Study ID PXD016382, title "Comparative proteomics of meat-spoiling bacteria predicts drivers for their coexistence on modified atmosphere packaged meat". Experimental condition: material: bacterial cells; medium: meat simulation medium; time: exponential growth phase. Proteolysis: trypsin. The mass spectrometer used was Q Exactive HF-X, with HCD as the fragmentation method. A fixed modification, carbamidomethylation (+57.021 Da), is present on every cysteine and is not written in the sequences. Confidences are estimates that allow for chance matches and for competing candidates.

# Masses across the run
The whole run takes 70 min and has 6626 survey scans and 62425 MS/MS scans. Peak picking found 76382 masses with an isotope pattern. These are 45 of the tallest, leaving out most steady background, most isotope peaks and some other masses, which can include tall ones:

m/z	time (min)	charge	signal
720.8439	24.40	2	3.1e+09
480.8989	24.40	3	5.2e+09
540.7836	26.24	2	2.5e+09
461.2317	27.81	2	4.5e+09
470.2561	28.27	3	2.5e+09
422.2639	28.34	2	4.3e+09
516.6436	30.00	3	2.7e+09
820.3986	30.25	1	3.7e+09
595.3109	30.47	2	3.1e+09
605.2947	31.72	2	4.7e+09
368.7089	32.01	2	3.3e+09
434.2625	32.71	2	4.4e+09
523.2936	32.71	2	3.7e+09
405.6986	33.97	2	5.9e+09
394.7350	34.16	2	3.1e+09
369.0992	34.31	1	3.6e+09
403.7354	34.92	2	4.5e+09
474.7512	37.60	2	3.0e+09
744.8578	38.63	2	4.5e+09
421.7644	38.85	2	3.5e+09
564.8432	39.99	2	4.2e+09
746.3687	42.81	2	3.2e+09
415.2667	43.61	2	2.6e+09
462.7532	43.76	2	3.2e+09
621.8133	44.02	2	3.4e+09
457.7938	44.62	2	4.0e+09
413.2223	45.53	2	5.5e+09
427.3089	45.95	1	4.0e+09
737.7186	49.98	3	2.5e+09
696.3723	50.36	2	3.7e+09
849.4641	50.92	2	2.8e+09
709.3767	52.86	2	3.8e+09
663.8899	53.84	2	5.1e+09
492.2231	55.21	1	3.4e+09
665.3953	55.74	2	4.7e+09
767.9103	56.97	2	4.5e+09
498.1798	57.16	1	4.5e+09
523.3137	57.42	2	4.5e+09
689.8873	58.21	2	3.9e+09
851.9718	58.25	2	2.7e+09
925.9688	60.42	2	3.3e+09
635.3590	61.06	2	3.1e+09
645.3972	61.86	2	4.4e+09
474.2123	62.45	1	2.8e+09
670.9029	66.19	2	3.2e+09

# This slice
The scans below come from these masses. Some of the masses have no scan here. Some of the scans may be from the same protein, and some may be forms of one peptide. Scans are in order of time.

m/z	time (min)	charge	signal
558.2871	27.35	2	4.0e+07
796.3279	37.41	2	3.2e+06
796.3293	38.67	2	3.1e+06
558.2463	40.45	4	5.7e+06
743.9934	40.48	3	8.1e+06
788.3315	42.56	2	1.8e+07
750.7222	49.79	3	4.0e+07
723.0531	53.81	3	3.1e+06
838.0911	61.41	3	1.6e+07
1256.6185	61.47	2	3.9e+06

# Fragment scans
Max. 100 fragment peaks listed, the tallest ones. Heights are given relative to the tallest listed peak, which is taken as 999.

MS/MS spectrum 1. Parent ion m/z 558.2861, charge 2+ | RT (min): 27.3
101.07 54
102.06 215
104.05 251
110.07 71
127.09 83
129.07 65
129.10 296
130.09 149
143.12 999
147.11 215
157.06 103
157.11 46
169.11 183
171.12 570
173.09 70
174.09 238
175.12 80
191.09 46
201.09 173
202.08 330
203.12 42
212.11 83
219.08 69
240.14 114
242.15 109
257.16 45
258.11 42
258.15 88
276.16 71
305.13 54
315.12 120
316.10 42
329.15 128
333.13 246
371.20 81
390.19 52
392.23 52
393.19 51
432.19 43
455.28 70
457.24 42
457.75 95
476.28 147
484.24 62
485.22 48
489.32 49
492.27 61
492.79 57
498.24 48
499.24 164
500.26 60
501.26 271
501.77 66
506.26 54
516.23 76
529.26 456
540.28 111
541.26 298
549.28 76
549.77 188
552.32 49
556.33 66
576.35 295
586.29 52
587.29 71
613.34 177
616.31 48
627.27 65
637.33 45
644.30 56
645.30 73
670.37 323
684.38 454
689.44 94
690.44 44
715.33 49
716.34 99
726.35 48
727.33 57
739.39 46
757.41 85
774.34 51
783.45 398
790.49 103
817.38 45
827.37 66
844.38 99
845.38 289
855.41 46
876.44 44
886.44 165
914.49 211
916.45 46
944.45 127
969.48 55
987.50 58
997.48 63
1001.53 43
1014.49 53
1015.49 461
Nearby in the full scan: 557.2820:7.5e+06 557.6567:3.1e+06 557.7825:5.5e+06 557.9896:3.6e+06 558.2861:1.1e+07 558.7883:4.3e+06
Interpretation: NSMVAHSIEK, probability 0.99
What each peak is: 147.11 -> y1, 276.16 -> y2, 476.28 -> y4, 613.34 -> y5, 684.38 -> y6, 783.45 -> y7, 392.23 -> y7^2, 914.49 -> y8, 457.75 -> y8^2, 1001.53 -> y9, 501.26 -> y9^2, 202.08 -> b2, 333.13 -> b3, 432.19 -> b4, 727.33 -> b7, 129.10 -> y1-H2O, 130.09 -> y1-NH3, 258.15 -> y2-H2O, 315.12 -> b3-H2O, 316.10 -> b3-NH3, 485.22 -> b5-H2O, 174.09 -> a2, 305.13 -> a3, 549.28 -> precursor-H2O^2, 549.77 -> precursor-NH3^2, 102.06 -> immonium E, 104.05 -> immonium M, 110.07 -> immonium H

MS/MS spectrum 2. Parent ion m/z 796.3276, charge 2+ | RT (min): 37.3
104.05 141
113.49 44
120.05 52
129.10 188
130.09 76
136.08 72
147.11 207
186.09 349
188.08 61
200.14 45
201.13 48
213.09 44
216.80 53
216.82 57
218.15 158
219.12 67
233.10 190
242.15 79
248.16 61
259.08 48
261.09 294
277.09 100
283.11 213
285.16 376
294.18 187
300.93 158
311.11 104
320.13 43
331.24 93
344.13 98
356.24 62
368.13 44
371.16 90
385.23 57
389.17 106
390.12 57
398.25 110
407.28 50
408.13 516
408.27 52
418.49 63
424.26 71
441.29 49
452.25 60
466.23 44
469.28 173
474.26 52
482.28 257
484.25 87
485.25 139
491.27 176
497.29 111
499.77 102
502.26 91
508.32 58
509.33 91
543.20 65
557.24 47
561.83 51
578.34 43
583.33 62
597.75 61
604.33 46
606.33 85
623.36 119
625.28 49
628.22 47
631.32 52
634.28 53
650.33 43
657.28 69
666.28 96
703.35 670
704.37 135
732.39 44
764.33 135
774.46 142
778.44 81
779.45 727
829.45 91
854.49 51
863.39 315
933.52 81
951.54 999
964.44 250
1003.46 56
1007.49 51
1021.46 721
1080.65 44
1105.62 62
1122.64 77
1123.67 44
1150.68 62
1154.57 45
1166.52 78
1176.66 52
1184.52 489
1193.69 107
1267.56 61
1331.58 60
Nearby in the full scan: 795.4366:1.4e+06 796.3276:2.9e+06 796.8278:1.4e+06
Interpretation: MEM[+15.9949]YGTCPDCLAK, probability 0.95
What each peak is: 147.11 -> y1, 218.15 -> y2, 331.24 -> y3, 491.27 -> y4, 703.35 -> y6, 863.39 -> y7, 964.44 -> y8, 1021.46 -> y9, 1184.52 -> y10, 666.28 -> y11^2, 261.09 -> b2, 408.13 -> b3, 628.22 -> b5, 129.10 -> y1-H2O, 130.09 -> y1-NH3, 200.14 -> y2-H2O, 201.13 -> y2-NH3, 1166.52 -> y10-H2O, 1267.56 -> y11-CH4SO, 634.28 -> y11-CH4SO^2, 657.28 -> y11-H2O^2, 344.13 -> b3-CH4SO, 390.12 -> b3-H2O, 233.10 -> a2, 764.33 -> precursor-CH4SO^2, 368.13 -> int. M[+15.9949]YG, 104.05 -> immonium M, 136.08 -> immonium Y

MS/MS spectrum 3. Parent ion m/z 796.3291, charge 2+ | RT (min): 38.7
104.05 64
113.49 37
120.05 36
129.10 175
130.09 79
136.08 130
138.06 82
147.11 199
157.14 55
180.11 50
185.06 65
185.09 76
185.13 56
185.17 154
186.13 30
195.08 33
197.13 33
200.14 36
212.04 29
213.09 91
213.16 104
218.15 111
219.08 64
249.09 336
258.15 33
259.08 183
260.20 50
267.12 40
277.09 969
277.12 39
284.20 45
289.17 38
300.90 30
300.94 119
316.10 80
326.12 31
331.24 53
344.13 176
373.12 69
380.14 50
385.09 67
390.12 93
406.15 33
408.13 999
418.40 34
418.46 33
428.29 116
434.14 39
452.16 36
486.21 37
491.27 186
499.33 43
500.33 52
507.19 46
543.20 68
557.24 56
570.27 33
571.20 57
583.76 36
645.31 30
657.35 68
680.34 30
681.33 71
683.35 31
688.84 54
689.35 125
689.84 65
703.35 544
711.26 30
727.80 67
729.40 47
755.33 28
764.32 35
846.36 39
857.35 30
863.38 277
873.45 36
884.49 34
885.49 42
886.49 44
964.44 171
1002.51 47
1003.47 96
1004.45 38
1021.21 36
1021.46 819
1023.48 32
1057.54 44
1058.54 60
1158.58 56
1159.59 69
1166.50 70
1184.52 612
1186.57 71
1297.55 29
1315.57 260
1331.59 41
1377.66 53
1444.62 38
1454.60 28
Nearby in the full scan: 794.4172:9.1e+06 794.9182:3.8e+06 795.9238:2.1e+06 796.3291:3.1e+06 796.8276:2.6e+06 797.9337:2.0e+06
Same precursor as scan 2. A modification may sit on another residue here, which would move the fragments between the two sites. Shared peaks include that scan's y2, y3, y4, y6, y7, y8, y9 and y10.
Interpretation: M[+15.9949]EMYGTCPDCLAK, probability 0.99
What each peak is: 147.11 -> y1, 218.15 -> y2, 331.24 -> y3, 491.27 -> y4, 703.35 -> y6, 863.38 -> y7, 964.44 -> y8, 1021.46 -> y9, 1184.52 -> y10, 1315.57 -> y11, 1444.62 -> y12, 277.09 -> b2, 408.13 -> b3, 571.20 -> b4, 129.10 -> y1-H2O, 130.09 -> y1-NH3, 200.14 -> y2-H2O, 846.36 -> y7-NH3, 1166.50 -> y10-H2O, 583.76 -> y10-H2O^2, 1297.55 -> y11-H2O, 213.09 -> b2-CH4SO, 259.08 -> b2-H2O, 344.13 -> b3-CH4SO, 390.12 -> b3-H2O, 507.19 -> b4-CH4SO, 711.26 -> b6-H2O, 120.05 -> a1, 249.09 -> a2, 380.14 -> a3, 543.20 -> a4, 764.32 -> precursor-CH4SO^2, 157.14 -> int. LA-CO, 185.13 -> int. LA, 373.12 -> int. CPD, 486.21 -> int. PDCL, 557.24 -> int. PDCLA, 104.05 -> immonium M, 136.08 -> immonium Y

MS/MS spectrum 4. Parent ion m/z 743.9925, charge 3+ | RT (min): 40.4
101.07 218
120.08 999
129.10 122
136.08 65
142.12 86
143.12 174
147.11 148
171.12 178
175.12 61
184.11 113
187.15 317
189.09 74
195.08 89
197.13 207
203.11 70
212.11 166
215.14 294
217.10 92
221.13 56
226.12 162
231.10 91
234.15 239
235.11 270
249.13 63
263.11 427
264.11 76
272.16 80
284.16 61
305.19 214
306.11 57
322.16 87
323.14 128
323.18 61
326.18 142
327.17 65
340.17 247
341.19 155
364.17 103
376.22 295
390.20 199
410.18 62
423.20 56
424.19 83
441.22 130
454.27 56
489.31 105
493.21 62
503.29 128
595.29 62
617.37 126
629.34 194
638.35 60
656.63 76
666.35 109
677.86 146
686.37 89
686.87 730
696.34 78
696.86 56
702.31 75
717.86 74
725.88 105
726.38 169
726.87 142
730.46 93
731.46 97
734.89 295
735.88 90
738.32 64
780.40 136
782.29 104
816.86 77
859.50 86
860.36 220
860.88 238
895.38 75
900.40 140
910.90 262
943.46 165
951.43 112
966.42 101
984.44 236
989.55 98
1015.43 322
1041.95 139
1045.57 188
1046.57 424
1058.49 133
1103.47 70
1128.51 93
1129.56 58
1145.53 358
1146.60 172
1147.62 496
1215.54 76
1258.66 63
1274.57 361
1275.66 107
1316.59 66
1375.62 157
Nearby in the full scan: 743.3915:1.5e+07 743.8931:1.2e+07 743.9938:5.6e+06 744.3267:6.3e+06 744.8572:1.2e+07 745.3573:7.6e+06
Interpretation: FDFTSTQHYHAICEECGK, probability 0.99
What each peak is: 147.11 -> y1, 364.17 -> y3, 493.21 -> y4, 782.29 -> y6, 895.38 -> y7, 966.42 -> y8, 1103.47 -> y9, 702.31 -> y11^2, 816.86 -> y13^2, 910.90 -> y15^2, 984.44 -> y16^2, 656.63 -> y16^3, 1041.95 -> y17^2, 263.11 -> b2, 410.18 -> b3, 129.10 -> y1-H2O, 860.88 -> b14-NH3^2, 235.11 -> a2, 738.32 -> precursor-NH3^3, 101.07 -> immonium Q, 120.08 -> immonium F, 136.08 -> immonium Y
Probably co-isolated: AVTSIDGM[+15.9949]TSDFAR/2 at m/z 743.86, with 171.12 -> b2, 175.12 -> y1, 272.16 -> b3, 595.29 -> y5, 696.34 -> y6, 900.40 -> y8, 1015.43 -> y9, 1128.51 -> y10, 1215.54 -> y11, 1316.59 -> y12

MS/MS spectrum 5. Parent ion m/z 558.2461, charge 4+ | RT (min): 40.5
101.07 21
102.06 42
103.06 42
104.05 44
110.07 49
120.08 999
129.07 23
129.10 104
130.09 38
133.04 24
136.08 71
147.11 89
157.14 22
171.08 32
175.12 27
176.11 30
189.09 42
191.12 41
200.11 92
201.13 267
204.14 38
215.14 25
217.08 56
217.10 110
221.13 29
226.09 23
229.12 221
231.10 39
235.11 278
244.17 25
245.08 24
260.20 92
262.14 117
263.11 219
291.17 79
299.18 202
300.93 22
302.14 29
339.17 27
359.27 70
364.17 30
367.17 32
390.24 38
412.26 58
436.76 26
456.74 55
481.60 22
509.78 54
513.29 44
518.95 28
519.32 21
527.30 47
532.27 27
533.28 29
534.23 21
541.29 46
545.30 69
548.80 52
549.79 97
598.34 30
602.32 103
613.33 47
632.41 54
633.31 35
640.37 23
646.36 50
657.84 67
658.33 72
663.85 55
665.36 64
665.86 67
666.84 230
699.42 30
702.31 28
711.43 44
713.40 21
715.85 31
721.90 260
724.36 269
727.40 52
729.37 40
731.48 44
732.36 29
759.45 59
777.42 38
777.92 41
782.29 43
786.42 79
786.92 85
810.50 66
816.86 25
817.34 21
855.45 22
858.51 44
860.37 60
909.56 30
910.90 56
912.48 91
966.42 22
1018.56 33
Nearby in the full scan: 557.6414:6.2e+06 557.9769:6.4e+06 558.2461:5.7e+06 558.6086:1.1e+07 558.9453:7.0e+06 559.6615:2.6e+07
The same neutral mass as scan 4, in a different charge state and at about the same time. The peaks in common include scan 4's b2, y1, y3, y6, y8, y11^2, y13^2 and y15^2.
Interpretation: FDFTSTQHYHAICEECGK, probability 0.99
What each peak is: 147.11 -> y1, 204.14 -> y2, 364.17 -> y3, 782.29 -> y6, 966.42 -> y8, 702.31 -> y11^2, 816.86 -> y13^2, 860.37 -> y14^2, 910.90 -> y15^2, 263.11 -> b2, 129.10 -> y1-H2O, 130.09 -> y1-NH3, 715.85 -> b12-H2O^2, 235.11 -> a2, 101.07 -> immonium Q, 102.06 -> immonium E, 110.07 -> immonium H, 120.08 -> immonium F, 133.04 -> immonium C(cam), 136.08 -> immonium Y

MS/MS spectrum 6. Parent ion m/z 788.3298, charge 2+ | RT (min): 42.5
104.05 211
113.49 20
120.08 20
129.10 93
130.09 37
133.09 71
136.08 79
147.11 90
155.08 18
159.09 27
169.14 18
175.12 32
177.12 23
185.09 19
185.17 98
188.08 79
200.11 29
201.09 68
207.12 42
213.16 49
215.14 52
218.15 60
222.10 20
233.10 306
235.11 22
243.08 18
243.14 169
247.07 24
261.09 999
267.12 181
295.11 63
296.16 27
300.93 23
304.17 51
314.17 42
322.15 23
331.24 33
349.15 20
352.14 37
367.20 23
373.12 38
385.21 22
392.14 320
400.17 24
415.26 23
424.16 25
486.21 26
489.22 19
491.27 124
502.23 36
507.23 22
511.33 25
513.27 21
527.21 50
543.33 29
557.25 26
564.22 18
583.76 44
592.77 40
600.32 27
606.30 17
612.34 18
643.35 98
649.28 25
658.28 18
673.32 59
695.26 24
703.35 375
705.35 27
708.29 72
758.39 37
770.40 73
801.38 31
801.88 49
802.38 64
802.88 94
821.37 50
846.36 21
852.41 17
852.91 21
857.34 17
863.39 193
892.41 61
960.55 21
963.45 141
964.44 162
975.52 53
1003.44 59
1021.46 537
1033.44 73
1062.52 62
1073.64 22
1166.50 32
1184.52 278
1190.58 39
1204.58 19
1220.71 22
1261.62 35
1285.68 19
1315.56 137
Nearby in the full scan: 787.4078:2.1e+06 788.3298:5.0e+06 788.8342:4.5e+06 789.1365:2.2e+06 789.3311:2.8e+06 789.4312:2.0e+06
Against scan 2, this peptide measures about 16.00 Da lighter. Recurring here: scan 2's y2, y3, y4, y6, y7, y8, y9 and y10. Shifted by that mass, divided by the ion's charge: scan 2's b3 to 392.14, y11^2 to 658.28.
Interpretation: MEMYGTCPDCLAK, probability 0.99
What each peak is: 147.11 -> y1, 218.15 -> y2, 331.24 -> y3, 491.27 -> y4, 606.30 -> y5, 703.35 -> y6, 863.39 -> y7, 964.44 -> y8, 1021.46 -> y9, 1184.52 -> y10, 592.77 -> y10^2, 1315.56 -> y11, 658.28 -> y11^2, 261.09 -> b2, 392.14 -> b3, 129.10 -> y1-H2O, 130.09 -> y1-NH3, 846.36 -> y7-NH3, 1003.44 -> y9-H2O, 502.23 -> y9-H2O^2, 1166.50 -> y10-H2O, 583.76 -> y10-H2O^2, 649.28 -> y11-H2O^2, 243.08 -> b2-H2O, 695.26 -> b6-H2O, 233.10 -> a2, 267.12 -> int. MY-CO, 295.11 -> int. MY, 322.15 -> int. YGT, 352.14 -> int. MYG, 373.12 -> int. CPD, 424.16 -> int. EMY, 486.21 -> int. PDCL, 557.25 -> int. PDCLA, 104.05 -> immonium M, 136.08 -> immonium Y
Probably co-isolated: EAIAQVAAISSDDER/2 at m/z 787.90, with 175.12 -> y1, 201.09 -> b2, 304.17 -> y2, 314.17 -> b3, 385.21 -> b4, 513.27 -> b5, 612.34 -> b6, 708.29 -> y6, 821.37 -> y7, 892.41 -> y8, 963.45 -> y9, 1062.52 -> y10, 1190.58 -> y11, 1261.62 -> y12

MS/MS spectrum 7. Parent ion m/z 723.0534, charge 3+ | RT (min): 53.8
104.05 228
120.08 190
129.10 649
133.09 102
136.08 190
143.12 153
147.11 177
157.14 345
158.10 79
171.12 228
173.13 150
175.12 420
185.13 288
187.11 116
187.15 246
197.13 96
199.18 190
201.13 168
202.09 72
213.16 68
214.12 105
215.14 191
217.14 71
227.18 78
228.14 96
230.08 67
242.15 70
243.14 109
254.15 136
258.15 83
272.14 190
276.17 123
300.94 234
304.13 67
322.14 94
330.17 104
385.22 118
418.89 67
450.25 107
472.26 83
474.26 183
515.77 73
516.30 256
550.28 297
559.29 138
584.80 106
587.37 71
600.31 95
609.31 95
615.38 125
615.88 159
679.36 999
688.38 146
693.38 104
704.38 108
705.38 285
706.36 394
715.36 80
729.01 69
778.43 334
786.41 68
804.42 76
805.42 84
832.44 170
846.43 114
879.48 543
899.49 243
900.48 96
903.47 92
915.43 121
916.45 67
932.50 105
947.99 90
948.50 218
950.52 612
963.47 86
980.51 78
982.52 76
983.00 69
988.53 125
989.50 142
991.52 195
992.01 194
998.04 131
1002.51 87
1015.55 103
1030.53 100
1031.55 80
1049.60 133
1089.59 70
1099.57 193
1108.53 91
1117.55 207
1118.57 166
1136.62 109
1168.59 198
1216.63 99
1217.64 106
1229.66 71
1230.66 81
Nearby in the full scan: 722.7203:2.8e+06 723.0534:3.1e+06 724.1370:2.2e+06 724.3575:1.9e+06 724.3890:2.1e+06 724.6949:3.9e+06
Interpretation: ALAERFPNMSVATVYNNLR as its M+1 isotope, probability 0.99
What each peak is: 175.12 -> y1, 516.30 -> y4, 679.36 -> y5, 778.43 -> y6, 879.48 -> y7, 950.52 -> y8, 1049.60 -> y9, 1136.62 -> y10, 991.52 -> y17^2, 185.13 -> b2, 688.38 -> b6, 899.49 -> b8, 450.25 -> b8^2, 1030.53 -> b9, 515.77 -> b9^2, 1117.55 -> b10, 559.29 -> b10^2, 1216.63 -> b11, 158.10 -> y1-NH3, 385.22 -> y3-NH3, 932.50 -> y8-H2O, 804.42 -> y14-H2O^2, 982.52 -> y17-H2O^2, 983.00 -> y17-NH3^2, 550.28 -> b10-H2O^2, 157.14 -> a2, 143.12 -> int. VA-CO, 171.12 -> int. VA, 173.13 -> int. TV-CO, 187.11 -> int. SV, 201.13 -> int. TV, 228.14 -> int. NL, 258.15 -> int. SVA, 104.05 -> immonium M, 120.08 -> immonium F, 136.08 -> immonium Y, 1217.64 -> b11 M+1

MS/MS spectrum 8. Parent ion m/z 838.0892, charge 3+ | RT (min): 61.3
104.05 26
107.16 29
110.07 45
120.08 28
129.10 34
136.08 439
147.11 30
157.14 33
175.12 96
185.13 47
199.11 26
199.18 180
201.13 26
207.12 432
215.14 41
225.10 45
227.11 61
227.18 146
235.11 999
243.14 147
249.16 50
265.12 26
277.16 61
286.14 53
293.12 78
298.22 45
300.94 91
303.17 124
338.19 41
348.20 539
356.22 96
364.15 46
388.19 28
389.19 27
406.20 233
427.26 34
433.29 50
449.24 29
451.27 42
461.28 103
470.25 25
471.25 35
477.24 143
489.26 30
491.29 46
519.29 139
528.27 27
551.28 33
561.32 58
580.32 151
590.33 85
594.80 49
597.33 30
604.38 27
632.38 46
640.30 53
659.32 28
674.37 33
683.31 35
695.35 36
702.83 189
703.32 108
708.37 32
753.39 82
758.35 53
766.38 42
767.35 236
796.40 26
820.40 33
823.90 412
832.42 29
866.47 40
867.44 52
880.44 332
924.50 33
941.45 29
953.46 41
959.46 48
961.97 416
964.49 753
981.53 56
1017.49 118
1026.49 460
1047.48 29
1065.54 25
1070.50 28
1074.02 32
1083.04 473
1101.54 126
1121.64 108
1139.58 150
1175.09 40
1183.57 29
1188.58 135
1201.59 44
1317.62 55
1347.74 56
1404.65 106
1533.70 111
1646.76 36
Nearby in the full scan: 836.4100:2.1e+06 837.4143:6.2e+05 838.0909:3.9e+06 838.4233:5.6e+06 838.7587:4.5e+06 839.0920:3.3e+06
Interpretation: YAILEYLIESESHPTADEIYR, probability 0.99
What each peak is: 175.12 -> y1, 338.19 -> y2, 451.27 -> y3, 580.32 -> y4, 695.35 -> y5, 766.38 -> y6, 867.44 -> y7, 964.49 -> y8, 1101.54 -> y9, 551.28 -> y9^2, 1188.58 -> y10, 594.80 -> y10^2, 1317.62 -> y11, 659.32 -> y11^2, 1404.65 -> y12, 702.83 -> y12^2, 1533.70 -> y13, 767.35 -> y13^2, 823.90 -> y14^2, 880.44 -> y15^2, 961.97 -> y16^2, 1026.49 -> y17^2, 1083.04 -> y18^2, 1139.58 -> y19^2, 1175.09 -> y20^2, 235.11 -> b2, 348.20 -> b3, 461.28 -> b4, 590.33 -> b5, 753.39 -> b6, 866.47 -> b7, 758.35 -> y13-H2O^2, 953.46 -> y16-NH3^2, 1017.49 -> y17-H2O^2, 207.12 -> a2, 433.29 -> a4, 832.42 -> precursor-NH3^3, 157.14 -> int. AI-CO, 185.13 -> int. AI, 199.11 -> int. PT, 199.18 -> int. IL-CO, 215.14 -> int. LE-CO, 225.10 -> int. SH, 227.18 -> int. IL, 243.14 -> int. LE, 249.16 -> int. YL-CO, 265.12 -> int. EY-CO, 277.16 -> int. YL, 293.12 -> int. EY, 298.22 -> int. AIL, 356.22 -> int. ILE, 388.19 -> int. LEY-H2O, 406.20 -> int. LEY, 427.26 -> int. AILE, 519.29 -> int. ILEY, 110.07 -> immonium H, 136.08 -> immonium Y

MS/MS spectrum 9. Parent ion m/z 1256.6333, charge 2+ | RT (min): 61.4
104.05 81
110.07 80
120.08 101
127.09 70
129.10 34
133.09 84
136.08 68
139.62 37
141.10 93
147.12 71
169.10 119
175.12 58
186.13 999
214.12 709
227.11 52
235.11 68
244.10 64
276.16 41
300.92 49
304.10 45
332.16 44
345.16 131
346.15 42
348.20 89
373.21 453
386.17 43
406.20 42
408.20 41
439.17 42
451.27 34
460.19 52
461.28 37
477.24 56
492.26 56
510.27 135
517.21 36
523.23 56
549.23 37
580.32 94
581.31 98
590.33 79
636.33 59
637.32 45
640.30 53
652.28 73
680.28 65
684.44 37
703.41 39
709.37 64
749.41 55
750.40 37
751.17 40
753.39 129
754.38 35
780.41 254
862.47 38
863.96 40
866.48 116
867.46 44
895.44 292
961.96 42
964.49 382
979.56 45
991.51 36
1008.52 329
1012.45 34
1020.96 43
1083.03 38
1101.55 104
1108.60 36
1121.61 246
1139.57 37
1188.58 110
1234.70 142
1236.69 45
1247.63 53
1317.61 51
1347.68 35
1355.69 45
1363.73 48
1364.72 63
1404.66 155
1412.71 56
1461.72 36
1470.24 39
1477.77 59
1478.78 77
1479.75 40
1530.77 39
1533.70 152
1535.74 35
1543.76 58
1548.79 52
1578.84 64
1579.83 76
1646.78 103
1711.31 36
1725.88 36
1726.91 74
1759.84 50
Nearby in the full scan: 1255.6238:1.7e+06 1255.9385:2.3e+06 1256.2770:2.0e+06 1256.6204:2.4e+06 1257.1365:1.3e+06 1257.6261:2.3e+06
Same neutral mass as scan 8, in a different charge state and at about the same time. Shared peaks include scan 8's y9, y10, y11, y12, y13, y16^2, y18^2 and y19^2.
Interpretation: YAILEYLIESESHPTADEIYR, probability 0.99
What each peak is: 175.12 -> y1, 451.27 -> y3, 580.32 -> y4, 964.49 -> y8, 1101.55 -> y9, 1188.58 -> y10, 1317.61 -> y11, 1404.66 -> y12, 1533.70 -> y13, 1646.78 -> y14, 1759.84 -> y15, 961.96 -> y16^2, 1083.03 -> y18^2, 1139.57 -> y19^2, 235.11 -> b2, 348.20 -> b3, 461.28 -> b4, 590.33 -> b5, 753.39 -> b6, 866.48 -> b7, 979.56 -> b8, 1108.60 -> b9, 1548.79 -> b13, 1530.77 -> b13-H2O, 1247.63 -> precursor-H2O^2, 406.20 -> int. LEY, 110.07 -> immonium H, 136.08 -> immonium Y
Probably co-isolated: NVMDGYFDNSGYHLNVNVFTNELLLDAQAHPEK/3 at m/z 1255.61, with 147.12 -> y1, 214.12 -> b2, 276.16 -> y2, 345.16 -> b3, 373.21 -> y3, 460.19 -> b4, 510.27 -> y4, 517.21 -> b5, 581.31 -> y5, 680.28 -> b6, 709.37 -> y6, 780.41 -> y7, 895.44 -> y8, 1008.52 -> y9, 1121.61 -> y10, 1234.70 -> y11, 1578.84 -> y14

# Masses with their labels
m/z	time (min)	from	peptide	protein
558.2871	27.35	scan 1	NSMVAHSIEK	Fur family transcriptional regulator (A0AAW9JSL5)
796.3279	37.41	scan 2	MEM[+15.9949]YGTCPDCLAK	Fur family transcriptional regulator (A0AAW9JSL5)
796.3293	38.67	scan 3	M[+15.9949]EMYGTCPDCLAK	Fur family transcriptional regulator (A0AAW9JSL5)
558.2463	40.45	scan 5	FDFTSTQHYHAICEECGK	Fur family transcriptional regulator (A0AAW9JSL5)
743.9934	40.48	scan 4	FDFTSTQHYHAICEECGK	Fur family transcriptional regulator (A0AAW9JSL5)
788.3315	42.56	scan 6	MEMYGTCPDCLAK	Fur family transcriptional regulator (A0AAW9JSL5)
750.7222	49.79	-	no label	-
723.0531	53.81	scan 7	ALAERFPNMSVATVYNNLR as its M+1 isotope	Fur family transcriptional regulator (A0AAW9JSL5)
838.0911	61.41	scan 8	YAILEYLIESESHPTADEIYR	Fur family transcriptional regulator (A0AAW9JSL5)
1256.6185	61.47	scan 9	YAILEYLIESESHPTADEIYR	Fur family transcriptional regulator (A0AAW9JSL5)

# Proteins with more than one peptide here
- Scans 1, 2, 3, 4, 5, 6, 7, 8 and 9: 5 peptides of Fur family transcriptional regulator (RAK27_08055, A0AAW9JSL5). These scans cover residues 3-12, 25-64, 84-101 and 130-142 of its 154 residues.